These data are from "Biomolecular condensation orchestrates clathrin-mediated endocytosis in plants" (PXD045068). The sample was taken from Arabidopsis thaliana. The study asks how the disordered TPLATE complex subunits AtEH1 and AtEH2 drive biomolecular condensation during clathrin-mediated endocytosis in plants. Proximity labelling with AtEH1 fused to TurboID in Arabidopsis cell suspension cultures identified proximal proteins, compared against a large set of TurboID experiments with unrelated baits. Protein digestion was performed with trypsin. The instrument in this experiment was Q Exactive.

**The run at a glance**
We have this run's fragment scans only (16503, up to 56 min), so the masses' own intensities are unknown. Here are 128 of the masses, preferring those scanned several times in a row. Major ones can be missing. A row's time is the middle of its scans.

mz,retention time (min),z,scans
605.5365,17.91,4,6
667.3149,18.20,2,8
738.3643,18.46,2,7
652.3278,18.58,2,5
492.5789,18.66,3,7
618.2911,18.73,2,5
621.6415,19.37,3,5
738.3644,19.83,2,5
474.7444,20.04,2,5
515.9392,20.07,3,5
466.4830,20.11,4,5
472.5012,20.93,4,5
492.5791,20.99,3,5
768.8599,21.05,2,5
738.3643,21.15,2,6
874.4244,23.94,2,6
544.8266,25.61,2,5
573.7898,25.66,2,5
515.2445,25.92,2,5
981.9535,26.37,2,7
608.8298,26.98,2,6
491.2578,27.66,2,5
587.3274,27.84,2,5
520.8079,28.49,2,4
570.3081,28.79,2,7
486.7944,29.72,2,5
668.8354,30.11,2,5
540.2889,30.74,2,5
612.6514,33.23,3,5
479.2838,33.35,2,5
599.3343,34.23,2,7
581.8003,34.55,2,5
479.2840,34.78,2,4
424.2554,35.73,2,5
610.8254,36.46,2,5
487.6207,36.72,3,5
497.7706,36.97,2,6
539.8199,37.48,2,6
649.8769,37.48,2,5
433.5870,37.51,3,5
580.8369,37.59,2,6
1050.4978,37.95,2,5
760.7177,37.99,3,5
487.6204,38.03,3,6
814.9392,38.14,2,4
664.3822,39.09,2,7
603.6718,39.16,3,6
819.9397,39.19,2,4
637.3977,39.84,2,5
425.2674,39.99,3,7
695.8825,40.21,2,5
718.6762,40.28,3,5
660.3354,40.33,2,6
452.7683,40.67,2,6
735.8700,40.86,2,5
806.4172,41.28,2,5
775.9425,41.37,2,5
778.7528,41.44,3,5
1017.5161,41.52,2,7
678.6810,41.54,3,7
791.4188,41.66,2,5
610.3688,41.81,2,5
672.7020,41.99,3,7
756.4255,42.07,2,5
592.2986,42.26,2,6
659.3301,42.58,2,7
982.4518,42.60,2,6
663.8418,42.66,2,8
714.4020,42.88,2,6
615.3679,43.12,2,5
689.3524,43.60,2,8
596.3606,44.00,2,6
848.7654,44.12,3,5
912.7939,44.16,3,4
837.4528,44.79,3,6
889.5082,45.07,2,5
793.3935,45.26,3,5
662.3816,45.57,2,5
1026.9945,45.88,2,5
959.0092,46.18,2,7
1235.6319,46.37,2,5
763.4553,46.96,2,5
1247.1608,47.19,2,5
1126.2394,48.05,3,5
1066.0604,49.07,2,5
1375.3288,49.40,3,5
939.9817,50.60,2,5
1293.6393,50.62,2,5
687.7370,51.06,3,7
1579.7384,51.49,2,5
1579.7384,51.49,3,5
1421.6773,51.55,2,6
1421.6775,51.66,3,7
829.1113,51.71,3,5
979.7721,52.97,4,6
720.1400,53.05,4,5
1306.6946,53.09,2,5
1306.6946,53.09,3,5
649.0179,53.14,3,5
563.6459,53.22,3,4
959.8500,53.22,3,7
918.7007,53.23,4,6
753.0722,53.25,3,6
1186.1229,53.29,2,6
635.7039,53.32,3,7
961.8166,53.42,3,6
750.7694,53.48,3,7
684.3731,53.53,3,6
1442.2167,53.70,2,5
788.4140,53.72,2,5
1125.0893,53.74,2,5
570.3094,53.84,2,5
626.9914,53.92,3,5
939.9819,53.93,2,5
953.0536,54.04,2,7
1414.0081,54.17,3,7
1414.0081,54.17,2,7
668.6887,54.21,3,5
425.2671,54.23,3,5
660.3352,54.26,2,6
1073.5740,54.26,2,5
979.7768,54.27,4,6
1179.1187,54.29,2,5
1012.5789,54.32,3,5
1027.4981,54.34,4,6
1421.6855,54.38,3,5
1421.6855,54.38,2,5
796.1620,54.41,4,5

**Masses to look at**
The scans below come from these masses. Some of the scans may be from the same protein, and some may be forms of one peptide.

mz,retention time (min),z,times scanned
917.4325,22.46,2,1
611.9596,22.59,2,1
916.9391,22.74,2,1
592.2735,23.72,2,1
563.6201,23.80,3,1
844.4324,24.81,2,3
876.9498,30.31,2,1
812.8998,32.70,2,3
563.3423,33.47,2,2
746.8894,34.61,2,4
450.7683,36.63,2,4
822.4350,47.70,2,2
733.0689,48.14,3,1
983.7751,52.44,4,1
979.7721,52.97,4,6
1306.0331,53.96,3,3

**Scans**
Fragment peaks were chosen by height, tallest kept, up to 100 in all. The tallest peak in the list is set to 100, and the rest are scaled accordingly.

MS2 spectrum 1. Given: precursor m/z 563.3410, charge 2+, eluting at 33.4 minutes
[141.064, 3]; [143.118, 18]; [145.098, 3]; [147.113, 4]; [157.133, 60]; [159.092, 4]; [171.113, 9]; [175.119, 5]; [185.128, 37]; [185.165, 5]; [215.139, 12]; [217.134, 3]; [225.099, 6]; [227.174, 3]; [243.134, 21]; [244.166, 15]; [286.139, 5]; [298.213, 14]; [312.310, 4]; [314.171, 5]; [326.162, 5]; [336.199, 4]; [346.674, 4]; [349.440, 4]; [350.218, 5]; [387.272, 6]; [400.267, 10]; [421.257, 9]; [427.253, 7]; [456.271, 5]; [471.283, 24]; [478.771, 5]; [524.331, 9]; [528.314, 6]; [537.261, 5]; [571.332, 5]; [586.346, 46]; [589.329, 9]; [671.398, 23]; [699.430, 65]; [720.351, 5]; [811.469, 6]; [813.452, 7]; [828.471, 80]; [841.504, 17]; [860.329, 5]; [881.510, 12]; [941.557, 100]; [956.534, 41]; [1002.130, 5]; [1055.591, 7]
Candidates, best first:
1. AILELWRPK | high
Matched peaks:
- y1, 147.113
- a2, 157.133
- immonium W, 159.092
- b2, 185.128
- int LE-28, 215.139
- int IL, 227.174
- int LE, 243.134
- y2, 244.166
- b3, 298.213
- y5^2, 350.218
- y3, 400.267
- b4, 427.253
- int LWR, 456.271
- y7^2, 471.283
- y4, 586.346
- y5, 699.430
- y6, 828.471
- y7, 941.557

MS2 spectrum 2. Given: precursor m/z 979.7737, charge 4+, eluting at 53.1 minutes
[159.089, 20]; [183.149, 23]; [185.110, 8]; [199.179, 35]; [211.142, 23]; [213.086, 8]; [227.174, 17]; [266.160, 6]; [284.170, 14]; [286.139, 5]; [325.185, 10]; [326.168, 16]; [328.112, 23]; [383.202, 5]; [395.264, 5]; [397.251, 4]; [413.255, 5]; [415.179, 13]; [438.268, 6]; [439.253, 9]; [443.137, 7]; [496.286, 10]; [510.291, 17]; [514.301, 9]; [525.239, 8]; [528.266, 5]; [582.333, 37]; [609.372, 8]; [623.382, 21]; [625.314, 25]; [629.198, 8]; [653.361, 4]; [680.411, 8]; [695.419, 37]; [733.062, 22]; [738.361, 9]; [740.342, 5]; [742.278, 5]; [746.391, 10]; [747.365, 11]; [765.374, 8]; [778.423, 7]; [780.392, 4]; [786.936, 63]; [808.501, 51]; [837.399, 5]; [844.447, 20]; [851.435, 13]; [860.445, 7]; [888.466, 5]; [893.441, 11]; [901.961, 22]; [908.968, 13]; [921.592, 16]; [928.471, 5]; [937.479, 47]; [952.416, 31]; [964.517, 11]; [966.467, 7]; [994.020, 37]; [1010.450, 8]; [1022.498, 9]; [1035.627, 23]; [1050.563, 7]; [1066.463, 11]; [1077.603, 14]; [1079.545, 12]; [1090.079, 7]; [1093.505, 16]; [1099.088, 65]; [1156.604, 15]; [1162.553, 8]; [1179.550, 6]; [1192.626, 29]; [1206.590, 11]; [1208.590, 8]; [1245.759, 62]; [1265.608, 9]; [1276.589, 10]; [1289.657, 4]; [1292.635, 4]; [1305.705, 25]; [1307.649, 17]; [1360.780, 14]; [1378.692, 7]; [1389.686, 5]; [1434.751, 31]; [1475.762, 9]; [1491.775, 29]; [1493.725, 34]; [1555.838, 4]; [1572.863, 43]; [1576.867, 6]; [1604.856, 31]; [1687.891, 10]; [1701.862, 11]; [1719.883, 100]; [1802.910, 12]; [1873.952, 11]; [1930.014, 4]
Candidates, best first:
1. LIWTIAEHIDLEGLDPLLADDPDDPLNIIIANIHK | high
Matched peaks:
- immonium W, 159.089
- int PL-28, 183.149
- a2, 199.179
- int PL, 211.142
- int DP, 213.086
- b2, 227.174
- y2-18, 266.160
- y2, 284.170
- int GLD, 286.139
- int PLN, 325.185
- int LDP, 326.168
- int DDP, 328.112
- int PLLA, 395.264
- y3, 397.251
- b3, 413.255
- int DLEG, 415.179
- int PLNI, 438.268
- int LDPL, 439.253
- int DDPD, 443.137
- b4-18, 496.286
- int PLLAD, 510.291
- b4, 514.301
- y5, 582.333
- b5-18, 609.372
- y11^2, 623.382
- int PLLADD, 625.314
- b11^2, 653.361
- b6-18, 680.411
- y6, 695.419
- y20^3, 733.062
- b13^2, 746.391
- y14-17^2, 778.423
- y14^2, 786.936
- y7, 808.501
- y15^2, 844.447
- b15-18^2, 851.435
- b15^2, 860.445
- y16-17^2, 893.441
- y16^2, 901.961
- b16^2, 908.968
- y17-18^2, 928.471
- y17^2, 937.479
- b8, 964.517
- y18^2, 994.020
- y9, 1035.627
- y19^2, 1050.563
- b9, 1077.603
- y20-18^2, 1090.079
- y20^2, 1099.088
- y21^2, 1156.604
- b10, 1192.626
- y11, 1245.759
- b11, 1305.705
- y12, 1360.780
- b12, 1434.751
- b13, 1491.775
- y14-17, 1555.838
- y14, 1572.863
- a14, 1576.867
- b14, 1604.856
- y15, 1687.891
- b15, 1719.883
- y16, 1802.910
- y17, 1873.952
- b17, 1930.014

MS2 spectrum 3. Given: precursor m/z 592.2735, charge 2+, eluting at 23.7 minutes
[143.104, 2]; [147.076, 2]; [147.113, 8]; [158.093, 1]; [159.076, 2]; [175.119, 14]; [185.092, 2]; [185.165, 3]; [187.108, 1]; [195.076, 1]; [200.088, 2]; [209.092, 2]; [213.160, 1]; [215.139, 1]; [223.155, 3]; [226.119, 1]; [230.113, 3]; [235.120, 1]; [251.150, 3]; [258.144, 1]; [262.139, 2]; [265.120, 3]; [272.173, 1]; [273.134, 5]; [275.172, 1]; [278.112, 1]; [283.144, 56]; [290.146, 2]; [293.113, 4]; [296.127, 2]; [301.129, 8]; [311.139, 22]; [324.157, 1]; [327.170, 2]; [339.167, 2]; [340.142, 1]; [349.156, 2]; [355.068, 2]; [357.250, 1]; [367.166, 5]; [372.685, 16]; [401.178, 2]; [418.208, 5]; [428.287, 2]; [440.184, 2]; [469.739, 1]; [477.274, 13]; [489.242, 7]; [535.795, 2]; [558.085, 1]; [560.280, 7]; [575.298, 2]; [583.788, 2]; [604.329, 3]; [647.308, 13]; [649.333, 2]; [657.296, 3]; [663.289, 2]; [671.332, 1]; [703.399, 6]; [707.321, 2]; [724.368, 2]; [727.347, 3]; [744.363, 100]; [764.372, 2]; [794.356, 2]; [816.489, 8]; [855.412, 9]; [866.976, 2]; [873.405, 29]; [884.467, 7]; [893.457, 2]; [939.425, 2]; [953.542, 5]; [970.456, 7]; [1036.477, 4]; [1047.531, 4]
Candidates, best first:
1. FYEPSAAQDR | high
Matched peaks:
- y1-17, 158.093
- int SA, 159.076
- y1, 175.119
- int PS, 185.092
- int SAA, 230.113
- int YE-28, 265.120
- a2, 283.144
- y2, 290.146
- int YE, 293.113
- b2, 311.139
- y6^2, 324.157
- y7^2, 372.685
- y3-17, 401.178
- y3, 418.208
- b3, 440.184
- y4, 489.242
- y5, 560.280
- y6, 647.308
- y7, 744.363
- y8, 873.405
- y9, 1036.477

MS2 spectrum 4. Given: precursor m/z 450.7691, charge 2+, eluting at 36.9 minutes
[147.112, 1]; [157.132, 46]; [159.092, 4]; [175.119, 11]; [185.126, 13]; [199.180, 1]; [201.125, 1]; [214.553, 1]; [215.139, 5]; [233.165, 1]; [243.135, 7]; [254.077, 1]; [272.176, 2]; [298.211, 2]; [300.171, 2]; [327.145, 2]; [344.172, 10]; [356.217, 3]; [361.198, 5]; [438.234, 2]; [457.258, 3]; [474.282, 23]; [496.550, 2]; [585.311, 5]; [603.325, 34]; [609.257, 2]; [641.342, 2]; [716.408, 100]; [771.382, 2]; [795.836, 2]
Compared with scan 1, this peptide measures about 225.14 Da lighter. Shared peaks include scan 1's b2 and b3. Moved by the same mass: that scan's y3 to 175.119 (y1 here), y4 to 361.198 (y2 here), y5 to 474.282 (y3 here), y6 to 603.325 (y4 here), y7 to 716.408 (y5 here).
Candidates, best first:
1. AILELWR | high
Matched peaks:
- a2, 157.132
- immonium W, 159.092
- y1, 175.119
- b2, 185.126
- int LE-28, 215.139
- int LE, 243.135
- int LW-28, 272.176
- b3, 298.211
- int LW, 300.171
- y2-17, 344.172
- int ILE, 356.217
- y2, 361.198
- y3-17, 457.258
- y3, 474.282
- y4-18, 585.311
- y4, 603.325
- y5, 716.408

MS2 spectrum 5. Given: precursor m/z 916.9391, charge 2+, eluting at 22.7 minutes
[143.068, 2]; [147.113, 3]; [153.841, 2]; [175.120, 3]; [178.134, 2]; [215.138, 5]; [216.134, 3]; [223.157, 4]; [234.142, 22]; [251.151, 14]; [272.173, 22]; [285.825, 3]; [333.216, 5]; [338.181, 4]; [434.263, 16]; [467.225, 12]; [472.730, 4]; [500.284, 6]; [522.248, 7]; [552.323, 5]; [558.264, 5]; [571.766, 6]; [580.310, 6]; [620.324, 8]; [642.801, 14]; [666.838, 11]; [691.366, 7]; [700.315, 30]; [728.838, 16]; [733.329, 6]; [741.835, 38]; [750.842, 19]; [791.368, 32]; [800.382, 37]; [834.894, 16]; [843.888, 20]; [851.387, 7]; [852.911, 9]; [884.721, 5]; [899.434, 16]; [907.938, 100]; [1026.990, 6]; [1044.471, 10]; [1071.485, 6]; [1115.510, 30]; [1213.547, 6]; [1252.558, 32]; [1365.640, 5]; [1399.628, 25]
Candidates, best first:
1. ELEEYRNHAAADTVSK | high
Matched peaks:
- y1, 147.113
- a2, 215.138
- y2-18, 216.134
- y2, 234.142
- y3, 333.216
- y4, 434.263
- b9^2, 571.766
- y6, 620.324
- b11^2, 642.801
- y12^2, 666.838
- y7, 691.366
- b12^2, 700.315
- b13-18^2, 741.835
- b13^2, 750.842
- b14-18^2, 791.368
- b14^2, 800.382
- b15-18^2, 834.894
- b15^2, 843.888
- prec-18^2, 907.938
- b8, 1071.485
- b10, 1213.547
- b12, 1399.628

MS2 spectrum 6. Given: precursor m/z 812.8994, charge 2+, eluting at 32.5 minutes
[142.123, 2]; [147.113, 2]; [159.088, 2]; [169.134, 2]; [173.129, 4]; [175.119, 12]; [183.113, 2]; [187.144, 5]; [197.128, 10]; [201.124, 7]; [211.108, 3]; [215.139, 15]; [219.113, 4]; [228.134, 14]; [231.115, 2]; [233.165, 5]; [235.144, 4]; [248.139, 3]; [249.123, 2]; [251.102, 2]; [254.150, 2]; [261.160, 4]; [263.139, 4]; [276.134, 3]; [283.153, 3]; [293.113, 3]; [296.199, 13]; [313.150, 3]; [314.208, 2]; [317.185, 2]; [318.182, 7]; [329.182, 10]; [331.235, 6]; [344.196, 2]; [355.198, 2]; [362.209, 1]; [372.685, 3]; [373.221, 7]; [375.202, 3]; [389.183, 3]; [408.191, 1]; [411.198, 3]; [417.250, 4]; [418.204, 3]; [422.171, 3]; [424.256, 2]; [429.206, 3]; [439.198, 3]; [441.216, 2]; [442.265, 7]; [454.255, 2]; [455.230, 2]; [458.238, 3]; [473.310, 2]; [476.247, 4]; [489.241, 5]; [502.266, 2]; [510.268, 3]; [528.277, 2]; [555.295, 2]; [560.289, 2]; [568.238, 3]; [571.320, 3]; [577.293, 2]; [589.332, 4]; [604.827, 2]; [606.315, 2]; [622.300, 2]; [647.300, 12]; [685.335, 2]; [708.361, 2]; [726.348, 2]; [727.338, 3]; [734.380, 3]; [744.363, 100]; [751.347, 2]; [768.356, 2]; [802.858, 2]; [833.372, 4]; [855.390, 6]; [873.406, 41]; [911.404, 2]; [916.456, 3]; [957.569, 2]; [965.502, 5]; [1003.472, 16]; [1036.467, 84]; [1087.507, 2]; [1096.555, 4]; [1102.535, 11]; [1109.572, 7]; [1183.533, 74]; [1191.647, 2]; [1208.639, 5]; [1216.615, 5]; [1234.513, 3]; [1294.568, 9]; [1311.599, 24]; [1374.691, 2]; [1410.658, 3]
Relative to scan 3, this peptide measures about 441.25 Da heavier. Shared peaks include scan 3's y1, y3, y4, y7, y7^2, y8 and y9.
Candidates, best first:
1. LTVQFYEPSAAQDR | high
Matched peaks:
- int TV-28, 173.129
- y1, 175.119
- int TV-18, 183.113
- a2, 187.144
- b2-18, 197.128
- int TV, 201.124
- b2, 215.139
- int VQ, 228.134
- int QF-28, 248.139
- int QF, 276.134
- int YE, 293.113
- b3-18, 296.199
- b3, 314.208
- int TVQ, 329.182
- y7^2, 372.685
- int VQF, 375.202
- y3, 418.204
- b4-18, 424.256
- int QFY, 439.198
- b4, 442.265
- int TVQF, 476.247
- y4, 489.241
- int QFYE, 568.238
- b5-18, 571.320
- b5, 589.332
- y7-18, 726.348
- y7-17, 727.338
- b6-18, 734.380
- y7, 744.363
- y8-18, 855.390
- y8, 873.406
- y9, 1036.467
- y10, 1183.533
- y11-17, 1294.568
- y11, 1311.599
- y12, 1410.658

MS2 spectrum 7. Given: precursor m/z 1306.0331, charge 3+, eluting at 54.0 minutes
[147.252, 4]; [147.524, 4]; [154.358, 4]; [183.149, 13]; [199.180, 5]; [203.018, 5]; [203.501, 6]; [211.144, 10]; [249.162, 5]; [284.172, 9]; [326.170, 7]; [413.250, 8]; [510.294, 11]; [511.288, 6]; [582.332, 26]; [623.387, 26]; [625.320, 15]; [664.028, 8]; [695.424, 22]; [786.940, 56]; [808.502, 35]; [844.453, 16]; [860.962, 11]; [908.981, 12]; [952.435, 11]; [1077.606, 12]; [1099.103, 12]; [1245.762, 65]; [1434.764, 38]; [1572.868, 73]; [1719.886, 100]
Same neutral mass as scan 2, in a different charge state. Shared peaks include scan 2's y6, y7, y11, y11^2, y14, y14^2, y15^2 and y20^2.
Candidates, best first:
1. LIWTIAEHIDLEGLDPLLADDPDDPLNIIIANIHK | fairly high
Matched peaks:
- int PL-28, 183.149
- a2, 199.180
- int PL, 211.144
- y2, 284.172
- int LDP, 326.170
- b3, 413.250
- int PLLAD, 510.294
- y5, 582.332
- y11^2, 623.387
- int PLLADD, 625.320
- y6, 695.424
- y14^2, 786.940
- y7, 808.502
- y15^2, 844.453
- b16^2, 908.981
- b9, 1077.606
- y20^2, 1099.103
- y11, 1245.762
- b12, 1434.764
- y14, 1572.868
- b15, 1719.886

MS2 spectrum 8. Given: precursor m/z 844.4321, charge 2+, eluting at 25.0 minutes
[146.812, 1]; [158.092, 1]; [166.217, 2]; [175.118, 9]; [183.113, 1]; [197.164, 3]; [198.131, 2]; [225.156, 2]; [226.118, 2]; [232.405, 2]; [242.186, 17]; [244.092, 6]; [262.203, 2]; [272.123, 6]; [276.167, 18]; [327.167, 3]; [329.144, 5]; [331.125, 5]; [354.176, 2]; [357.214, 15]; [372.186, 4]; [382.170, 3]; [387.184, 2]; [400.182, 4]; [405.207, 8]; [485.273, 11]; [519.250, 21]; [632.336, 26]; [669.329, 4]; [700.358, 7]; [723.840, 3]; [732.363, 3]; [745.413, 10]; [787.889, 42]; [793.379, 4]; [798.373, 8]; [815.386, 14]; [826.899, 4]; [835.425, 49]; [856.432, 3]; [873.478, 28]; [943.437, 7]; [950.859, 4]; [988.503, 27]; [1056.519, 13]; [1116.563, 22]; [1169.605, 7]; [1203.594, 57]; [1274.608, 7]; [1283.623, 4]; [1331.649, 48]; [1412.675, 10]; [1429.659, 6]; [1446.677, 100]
Candidates, best first:
1. LKDGASQDQILNETR | high
Matched peaks:
- y1-17, 158.092
- y1, 175.118
- b2-17, 225.156
- b2, 242.186
- int QD, 244.092
- y2, 276.167
- int SQD, 331.125
- b3, 357.214
- int KDGA, 372.186
- y3, 405.207
- b5, 485.273
- y4, 519.250
- y5, 632.336
- b7, 700.358
- y13^2, 723.840
- y6, 745.413
- y14^2, 787.889
- b8-17, 798.373
- b8, 815.386
- prec-18^2, 835.425
- y7, 873.478
- b9, 943.437
- y8, 988.503
- b10, 1056.519
- y9, 1116.563
- b11, 1169.605
- y10, 1203.594
- y11, 1274.608
- y12, 1331.649
- b13, 1412.675
- y13-17, 1429.659
- y13, 1446.677

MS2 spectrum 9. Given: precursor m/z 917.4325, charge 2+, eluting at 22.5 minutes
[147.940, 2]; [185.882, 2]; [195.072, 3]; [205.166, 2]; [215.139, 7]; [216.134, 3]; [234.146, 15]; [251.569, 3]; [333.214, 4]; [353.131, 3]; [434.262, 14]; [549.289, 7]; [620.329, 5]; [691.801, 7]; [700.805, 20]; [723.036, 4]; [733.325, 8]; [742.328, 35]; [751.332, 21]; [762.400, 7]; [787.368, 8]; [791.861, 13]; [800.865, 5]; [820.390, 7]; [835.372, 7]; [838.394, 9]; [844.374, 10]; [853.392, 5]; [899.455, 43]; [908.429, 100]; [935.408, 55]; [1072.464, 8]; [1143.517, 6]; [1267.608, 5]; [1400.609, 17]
Against scan 5, this peptide measures about 0.99 Da heavier. Recurring here: scan 5's y2, y3, y4 and y6. Moved by the same mass, divided by the ion's charge: that scan's b8 to 1072.464, b12 to 1400.609, b12^2 to 700.805, b13^2 to 751.332, b14^2 to 800.865.
Candidates, best first:
1. ELEEYRN[Deamidated]HAAADTVSK | fairly high
2. ELEERYN[Deamidated]HAAADTVSK | very low
These differ by one swap of neighbours.
Matched peaks (first sequence):
- a2, 215.139
- y2-18, 216.134
- y2, 234.146
- y3, 333.214
- y4, 434.262
- y5, 549.289
- y6, 620.329
- b12-18^2, 691.801
- b12^2, 700.805
- b13-18^2, 742.328
- b13^2, 751.332
- y8, 762.400
- y14-18^2, 787.368
- b14-18^2, 791.861
- b14^2, 800.865
- b6, 820.390
- b15-18^2, 835.372
- b15^2, 844.374
- y9, 899.455
- prec-18^2, 908.429
- b7, 935.408
- b8, 1072.464
- b9, 1143.517
- b12, 1400.609

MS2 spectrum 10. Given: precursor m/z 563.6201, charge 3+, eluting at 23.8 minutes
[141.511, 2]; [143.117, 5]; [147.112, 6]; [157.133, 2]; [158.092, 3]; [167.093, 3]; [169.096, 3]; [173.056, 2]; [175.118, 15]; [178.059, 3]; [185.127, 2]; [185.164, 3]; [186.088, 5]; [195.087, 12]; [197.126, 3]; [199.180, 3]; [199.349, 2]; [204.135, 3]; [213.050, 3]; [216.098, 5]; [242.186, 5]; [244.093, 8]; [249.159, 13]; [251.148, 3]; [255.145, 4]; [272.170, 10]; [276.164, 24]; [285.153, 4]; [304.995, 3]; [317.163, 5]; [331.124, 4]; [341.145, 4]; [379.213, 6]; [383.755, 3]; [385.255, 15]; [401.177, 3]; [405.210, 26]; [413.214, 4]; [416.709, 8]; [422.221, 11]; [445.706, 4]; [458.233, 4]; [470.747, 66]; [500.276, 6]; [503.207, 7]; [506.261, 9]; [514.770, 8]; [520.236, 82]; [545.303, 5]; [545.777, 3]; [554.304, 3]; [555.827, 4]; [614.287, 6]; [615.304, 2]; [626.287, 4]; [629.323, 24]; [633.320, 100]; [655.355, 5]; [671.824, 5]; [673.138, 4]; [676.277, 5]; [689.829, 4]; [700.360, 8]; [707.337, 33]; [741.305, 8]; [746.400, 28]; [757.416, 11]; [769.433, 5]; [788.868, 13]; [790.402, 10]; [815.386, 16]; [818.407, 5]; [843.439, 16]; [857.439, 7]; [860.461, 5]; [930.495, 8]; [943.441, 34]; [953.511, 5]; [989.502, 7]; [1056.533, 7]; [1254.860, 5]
Against scan 8, the neutral mass is about 0.99 Da heavier. The peaks in common include that scan's b2, b7, b8, b9, b10, y1, y2 and y3. Moved by the same mass: scan 8's y4 to 520.236, y5 to 633.320, y6 to 746.400, y8 to 989.502.
Candidates, best first:
1. LKDGASQDQILN[Deamidated]ETR | high
Matched peaks:
- y1-17, 158.092
- int DG, 173.056
- y1, 175.118
- int SQ, 216.098
- b2, 242.186
- int QD, 244.093
- y2, 276.164
- y5^2, 317.163
- int SQD, 331.124
- y3, 405.210
- y4-17, 503.207
- y4, 520.236
- y5-18, 615.304
- y5, 633.320
- b7, 700.360
- b13^2, 707.337
- y6, 746.400
- b8, 815.386
- y7-17, 857.439
- b9, 943.441
- y8, 989.502
- b10, 1056.533

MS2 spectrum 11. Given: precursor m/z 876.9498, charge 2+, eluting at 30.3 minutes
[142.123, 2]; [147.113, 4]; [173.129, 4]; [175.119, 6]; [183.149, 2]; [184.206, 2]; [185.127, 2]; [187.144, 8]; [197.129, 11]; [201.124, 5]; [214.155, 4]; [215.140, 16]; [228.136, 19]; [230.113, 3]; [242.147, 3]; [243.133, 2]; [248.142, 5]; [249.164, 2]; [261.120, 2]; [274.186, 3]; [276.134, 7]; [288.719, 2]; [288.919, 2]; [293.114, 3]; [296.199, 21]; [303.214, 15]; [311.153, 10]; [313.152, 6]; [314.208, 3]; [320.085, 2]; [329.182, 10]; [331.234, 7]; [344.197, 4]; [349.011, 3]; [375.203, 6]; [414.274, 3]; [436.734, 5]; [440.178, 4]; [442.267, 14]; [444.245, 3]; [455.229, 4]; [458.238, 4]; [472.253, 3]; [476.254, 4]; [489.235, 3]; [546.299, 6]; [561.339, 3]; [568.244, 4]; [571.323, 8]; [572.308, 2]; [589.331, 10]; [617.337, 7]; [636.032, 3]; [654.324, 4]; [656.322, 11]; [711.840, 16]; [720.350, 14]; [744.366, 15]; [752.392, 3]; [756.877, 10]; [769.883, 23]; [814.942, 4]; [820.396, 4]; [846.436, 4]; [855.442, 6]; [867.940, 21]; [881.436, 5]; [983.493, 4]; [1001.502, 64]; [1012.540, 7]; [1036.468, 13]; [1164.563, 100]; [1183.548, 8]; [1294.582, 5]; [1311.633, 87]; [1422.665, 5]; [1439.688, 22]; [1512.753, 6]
Against scan 6, the neutral mass is about 128.10 Da heavier. Shared peaks include that scan's b2, b3, b4 and b5. Shifted by that mass, divided by the ion's charge: scan 6's y1 to 303.214 (y2 here), y3 to 546.299 (y4 here), y4 to 617.337 (y5 here), y7^2 to 436.734 (y8^2 here), y8 to 1001.502 (y9 here).
Candidates, best first:
1. LTVQFYEPSAAQDRK | high
Matched peaks:
- y1, 147.113
- int TV-28, 173.129
- a2, 187.144
- b2-18, 197.129
- int TV, 201.124
- b2, 215.140
- int VQ, 228.136
- int SAA, 230.113
- int QF-28, 248.142
- int QF, 276.134
- int YE, 293.114
- b3-18, 296.199
- y2, 303.214
- b3, 314.208
- int TVQ, 329.182
- int VQF, 375.203
- a4, 414.274
- y8^2, 436.734
- b4, 442.267
- int PSAAQ, 455.229
- int TVQF, 476.254
- y4, 546.299
- a5, 561.339
- int QFYE, 568.244
- b5-18, 571.323
- b5-17, 572.308
- b5, 589.331
- y5, 617.337
- y11^2, 656.322
- y12-17^2, 711.840
- y12^2, 720.350
- b6, 752.392
- y13^2, 769.883
- y8-17, 855.442
- prec-18^2, 867.940
- b7, 881.436
- y9-18, 983.493
- y9, 1001.502
- y10, 1164.563
- y11, 1311.633
- y12-17, 1422.665
- y12, 1439.688

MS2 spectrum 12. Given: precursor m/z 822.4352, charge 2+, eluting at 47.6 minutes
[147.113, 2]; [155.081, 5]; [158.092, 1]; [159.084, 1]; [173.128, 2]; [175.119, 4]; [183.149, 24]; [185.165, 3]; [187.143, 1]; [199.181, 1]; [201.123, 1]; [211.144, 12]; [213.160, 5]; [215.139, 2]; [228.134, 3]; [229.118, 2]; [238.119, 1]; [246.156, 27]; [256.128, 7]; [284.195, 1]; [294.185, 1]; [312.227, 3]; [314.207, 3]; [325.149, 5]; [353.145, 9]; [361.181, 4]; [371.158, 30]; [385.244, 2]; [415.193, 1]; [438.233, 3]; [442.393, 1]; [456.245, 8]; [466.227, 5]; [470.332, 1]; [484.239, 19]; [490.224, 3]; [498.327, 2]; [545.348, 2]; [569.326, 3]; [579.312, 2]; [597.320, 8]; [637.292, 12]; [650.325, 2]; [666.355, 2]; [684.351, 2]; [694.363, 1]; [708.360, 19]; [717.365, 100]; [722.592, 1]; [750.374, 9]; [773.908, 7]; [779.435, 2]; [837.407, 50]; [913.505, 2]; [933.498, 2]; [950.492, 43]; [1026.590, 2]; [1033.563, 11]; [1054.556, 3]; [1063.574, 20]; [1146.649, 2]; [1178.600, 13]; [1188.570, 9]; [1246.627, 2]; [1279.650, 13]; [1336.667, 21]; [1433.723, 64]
Candidates, best first:
1. PLPGTDIISLFEDAR | high
Matched peaks:
- int PG, 155.081
- y1-17, 158.092
- int IS-28, 173.128
- y1, 175.119
- a2, 183.149
- int IS, 201.123
- b2, 211.144
- int DI, 229.118
- int PGT-18, 238.119
- y2, 246.156
- int PGT, 256.128
- int IIS, 314.207
- y3, 361.181
- int PGTD, 371.158
- int PGTDI, 484.239
- y4, 490.224
- int PGTDII, 597.320
- y5, 637.292
- y13-18^2, 708.360
- y13^2, 717.365
- y6, 750.374
- y14^2, 773.908
- y7, 837.407
- y8, 950.492
- y9, 1063.574
- y10, 1178.600
- y11, 1279.650
- y12, 1336.667
- y13, 1433.723

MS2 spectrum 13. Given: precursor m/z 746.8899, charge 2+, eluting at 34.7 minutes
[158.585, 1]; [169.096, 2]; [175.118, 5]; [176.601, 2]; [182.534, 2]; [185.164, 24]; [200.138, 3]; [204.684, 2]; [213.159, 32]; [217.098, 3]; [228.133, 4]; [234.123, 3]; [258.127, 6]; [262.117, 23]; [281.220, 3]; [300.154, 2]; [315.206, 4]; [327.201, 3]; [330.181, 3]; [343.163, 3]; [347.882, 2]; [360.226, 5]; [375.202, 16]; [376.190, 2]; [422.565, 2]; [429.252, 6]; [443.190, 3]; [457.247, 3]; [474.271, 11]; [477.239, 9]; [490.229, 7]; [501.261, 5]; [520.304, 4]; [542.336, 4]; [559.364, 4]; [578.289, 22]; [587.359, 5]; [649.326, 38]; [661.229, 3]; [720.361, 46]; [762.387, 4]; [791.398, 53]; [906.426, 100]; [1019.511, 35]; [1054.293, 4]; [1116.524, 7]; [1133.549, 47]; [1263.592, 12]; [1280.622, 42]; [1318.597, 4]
Candidates, best first:
1. VLFNLDAAATTSNR | high
Matched peaks:
- y1, 175.118
- a2, 185.164
- int NL-28, 200.138
- b2, 213.159
- int NL, 228.133
- int FN-28, 234.123
- int FN, 262.117
- int LDA, 300.154
- int NLD, 343.163
- b3, 360.226
- int LFN, 375.202
- y3, 376.190
- b4-17, 457.247
- b4, 474.271
- y4, 477.239
- int FNLD, 490.229
- y5, 578.289
- b5, 587.359
- y6, 649.326
- y7, 720.361
- y8, 791.398
- y9, 906.426
- y10, 1019.511
- y11-17, 1116.524
- y11, 1133.549
- y12-17, 1263.592
- y12, 1280.622

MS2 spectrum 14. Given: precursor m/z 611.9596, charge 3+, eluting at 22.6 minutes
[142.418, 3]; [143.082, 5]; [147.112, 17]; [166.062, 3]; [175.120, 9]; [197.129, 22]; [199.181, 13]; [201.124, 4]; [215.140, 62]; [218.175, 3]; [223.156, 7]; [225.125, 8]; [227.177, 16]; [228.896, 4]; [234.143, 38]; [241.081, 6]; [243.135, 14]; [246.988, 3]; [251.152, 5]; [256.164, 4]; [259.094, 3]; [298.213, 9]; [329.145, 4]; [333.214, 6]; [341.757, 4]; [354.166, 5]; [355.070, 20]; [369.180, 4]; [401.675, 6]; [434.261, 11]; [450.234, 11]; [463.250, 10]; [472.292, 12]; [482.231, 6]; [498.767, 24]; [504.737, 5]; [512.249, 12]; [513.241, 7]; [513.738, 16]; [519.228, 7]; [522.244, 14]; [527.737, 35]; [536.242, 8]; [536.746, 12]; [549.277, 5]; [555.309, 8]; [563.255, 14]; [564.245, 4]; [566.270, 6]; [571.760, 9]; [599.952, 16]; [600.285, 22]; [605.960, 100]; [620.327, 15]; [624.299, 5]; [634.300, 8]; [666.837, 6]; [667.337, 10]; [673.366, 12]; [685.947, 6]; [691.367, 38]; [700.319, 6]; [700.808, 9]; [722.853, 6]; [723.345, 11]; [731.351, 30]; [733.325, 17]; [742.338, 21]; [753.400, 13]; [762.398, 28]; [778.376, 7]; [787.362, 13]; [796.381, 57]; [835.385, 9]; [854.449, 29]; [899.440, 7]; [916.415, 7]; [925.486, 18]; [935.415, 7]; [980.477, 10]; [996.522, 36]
Same neutral mass as scan 9, in a different charge state and at about the same time. Shared peaks include that scan's b7, b12^2, y2, y3, y4, y5, y6 and y8.
Candidates, best first:
1. ELEEYRN[Deamidated]HAAADTVSK | medium
2. ELEEYRNHAAADTVSK selected as M+1 | very low
Either deamidation, or the instrument picked a heavier isotope.
Matched peaks (first sequence):
- int AA, 143.082
- y1, 147.112
- int TV, 201.124
- a2, 215.140
- b2-18, 225.125
- y2, 234.143
- int EE-18, 241.081
- b2, 243.135
- int EE, 259.094
- int AAAD, 329.145
- y3, 333.214
- b3-18, 354.166
- y4, 434.261
- y9^2, 450.234
- b8-18^2, 527.737
- b8^2, 536.746
- y5, 549.277
- b9-18^2, 563.255
- int EYRN[Deamidated], 564.245
- prec-18^3, 605.960
- y6, 620.327
- b11-18^2, 634.300
- y12^2, 667.337
- y7, 691.367
- b12^2, 700.808
- y13-18^2, 722.853
- y13-17^2, 723.345
- b13-18^2, 742.338
- y8, 762.398
- y14-18^2, 787.362
- y14^2, 796.381
- b15-18^2, 835.385
- b7, 935.415

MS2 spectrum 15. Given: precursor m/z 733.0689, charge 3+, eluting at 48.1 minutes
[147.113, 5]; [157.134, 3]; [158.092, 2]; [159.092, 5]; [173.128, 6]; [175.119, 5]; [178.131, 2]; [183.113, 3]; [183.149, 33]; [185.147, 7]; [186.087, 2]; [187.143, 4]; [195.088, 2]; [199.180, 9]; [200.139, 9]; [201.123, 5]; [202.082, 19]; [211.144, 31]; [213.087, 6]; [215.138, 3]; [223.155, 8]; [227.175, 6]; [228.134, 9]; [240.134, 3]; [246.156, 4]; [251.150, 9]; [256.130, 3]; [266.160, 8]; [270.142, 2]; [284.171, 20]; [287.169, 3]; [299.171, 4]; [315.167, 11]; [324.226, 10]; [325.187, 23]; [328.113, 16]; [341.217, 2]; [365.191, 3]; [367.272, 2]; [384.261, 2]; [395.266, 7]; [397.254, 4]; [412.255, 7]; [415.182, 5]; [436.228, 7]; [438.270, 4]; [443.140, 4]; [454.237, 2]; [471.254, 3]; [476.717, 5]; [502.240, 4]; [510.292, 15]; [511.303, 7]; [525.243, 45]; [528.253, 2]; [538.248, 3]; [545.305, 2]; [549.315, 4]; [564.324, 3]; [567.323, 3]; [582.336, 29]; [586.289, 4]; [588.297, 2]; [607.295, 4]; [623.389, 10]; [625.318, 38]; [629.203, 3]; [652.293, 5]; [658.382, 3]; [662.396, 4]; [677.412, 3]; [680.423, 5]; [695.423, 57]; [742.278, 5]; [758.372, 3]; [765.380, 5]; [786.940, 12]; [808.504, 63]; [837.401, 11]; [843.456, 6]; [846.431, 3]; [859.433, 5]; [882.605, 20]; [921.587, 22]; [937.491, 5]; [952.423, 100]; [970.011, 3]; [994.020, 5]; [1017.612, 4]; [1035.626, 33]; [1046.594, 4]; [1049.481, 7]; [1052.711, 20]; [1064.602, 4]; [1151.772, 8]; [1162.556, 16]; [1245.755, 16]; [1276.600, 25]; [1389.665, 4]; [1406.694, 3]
Relative to scan 2, the neutral mass is about 1718.88 Da lighter. Recurring here: scan 2's y6, y7, y9, y11, y11^2, y14^2, y17^2 and y18^2.
Candidates, best first:
1. PLLADDPDDPLNIIIANIHK | high
Matched peaks:
- y1, 147.113
- int AN-28, 158.092
- a2, 183.149
- int AN, 186.087
- int LL-28, 199.180
- int LN-28, 200.139
- b2, 211.144
- int DP, 213.087
- int IH-28, 223.155
- int LL, 227.175
- int LN, 228.134
- int IH, 251.150
- y2-18, 266.160
- y2, 284.171
- int IAN, 299.171
- b3, 324.226
- int PLN, 325.187
- int DDP, 328.113
- int LNI, 341.217
- int NIH, 365.191
- a4, 367.272
- b4, 395.266
- y3, 397.254
- int IIAN, 412.255
- int LADD, 415.182
- int ANIH, 436.228
- int PLNI, 438.270
- int DDPD, 443.140
- b5, 510.292
- y4, 511.303
- int PDDPL, 538.248
- y5, 582.336
- y11^2, 623.389
- b6, 625.318
- int PDDPLN, 652.293
- y6, 695.423
- y14^2, 786.940
- y7, 808.504
- b8, 837.401
- y8, 921.587
- y17^2, 937.491
- b9, 952.423
- y18^2, 994.020
- y9, 1035.626
- b10, 1049.481
- b11, 1162.556
- y11, 1245.755
- b12, 1276.600
- b13, 1389.665

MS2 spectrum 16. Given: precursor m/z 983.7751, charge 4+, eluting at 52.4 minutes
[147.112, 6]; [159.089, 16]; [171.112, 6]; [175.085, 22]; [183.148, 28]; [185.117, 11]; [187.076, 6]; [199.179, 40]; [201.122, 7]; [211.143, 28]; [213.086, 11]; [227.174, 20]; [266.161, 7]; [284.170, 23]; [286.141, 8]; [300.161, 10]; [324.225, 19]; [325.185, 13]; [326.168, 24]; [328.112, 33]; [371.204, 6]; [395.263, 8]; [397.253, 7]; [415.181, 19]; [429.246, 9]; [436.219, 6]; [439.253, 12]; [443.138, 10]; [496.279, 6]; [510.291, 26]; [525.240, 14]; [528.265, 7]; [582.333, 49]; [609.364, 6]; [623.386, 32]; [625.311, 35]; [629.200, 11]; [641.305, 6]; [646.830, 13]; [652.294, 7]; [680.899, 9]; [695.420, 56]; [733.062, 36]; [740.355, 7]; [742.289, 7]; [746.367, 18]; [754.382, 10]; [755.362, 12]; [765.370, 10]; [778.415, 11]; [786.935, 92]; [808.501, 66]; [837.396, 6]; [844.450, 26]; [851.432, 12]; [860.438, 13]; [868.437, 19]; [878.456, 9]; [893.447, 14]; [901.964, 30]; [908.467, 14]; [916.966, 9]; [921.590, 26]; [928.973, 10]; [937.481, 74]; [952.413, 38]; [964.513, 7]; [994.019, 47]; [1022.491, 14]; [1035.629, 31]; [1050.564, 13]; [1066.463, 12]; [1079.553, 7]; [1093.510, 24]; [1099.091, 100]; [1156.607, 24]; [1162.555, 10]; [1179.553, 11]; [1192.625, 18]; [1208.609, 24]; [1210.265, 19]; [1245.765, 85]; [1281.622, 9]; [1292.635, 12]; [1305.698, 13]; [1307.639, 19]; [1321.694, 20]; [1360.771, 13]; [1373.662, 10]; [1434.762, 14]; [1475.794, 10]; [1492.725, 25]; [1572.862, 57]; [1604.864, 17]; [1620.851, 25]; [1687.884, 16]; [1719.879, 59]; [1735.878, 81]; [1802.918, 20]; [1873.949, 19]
Candidates, best first: none found

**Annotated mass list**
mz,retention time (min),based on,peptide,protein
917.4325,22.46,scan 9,ELEEYRN[Deamidated]HAAADTVSK,TPLATE
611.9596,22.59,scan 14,ELEEYRN[Deamidated]HAAADTVSK (uncertain),TPLATE
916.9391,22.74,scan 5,ELEEYRNHAAADTVSK,TPLATE
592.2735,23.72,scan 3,FYEPSAAQDR,TPLATE
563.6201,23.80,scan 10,LKDGASQDQILN[Deamidated]ETR,TPLATE
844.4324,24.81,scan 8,LKDGASQDQILNETR,TPLATE
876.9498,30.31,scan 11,LTVQFYEPSAAQDRK,TPLATE
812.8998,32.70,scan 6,LTVQFYEPSAAQDR,TPLATE
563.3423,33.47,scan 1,AILELWRPK,TPLATE
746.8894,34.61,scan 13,VLFNLDAAATTSNR,TPLATE
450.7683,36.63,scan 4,AILELWR,TPLATE
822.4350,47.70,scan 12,PLPGTDIISLFEDAR,TPLATE
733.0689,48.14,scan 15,PLLADDPDDPLNIIIANIHK,TPLATE
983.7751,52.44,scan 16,unknown,-
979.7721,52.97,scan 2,LIWTIAEHIDLEGLDPLLADDPDDPLNIIIANIHK,TPLATE
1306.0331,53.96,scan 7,LIWTIAEHIDLEGLDPLLADDPDDPLNIIIANIHK,TPLATE

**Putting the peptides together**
- Scans 1, 2, 3, 4, 5, 6, 7, 8, 9, 10, 11, 12, 13, 14 and 15: 11 peptides of Protein TPLATE (TPLATE, F4J8D3). These scans cover residues 426-440, 549-563, 587-635, 663-678, 716-730 and 738-746 of its 1176 residues.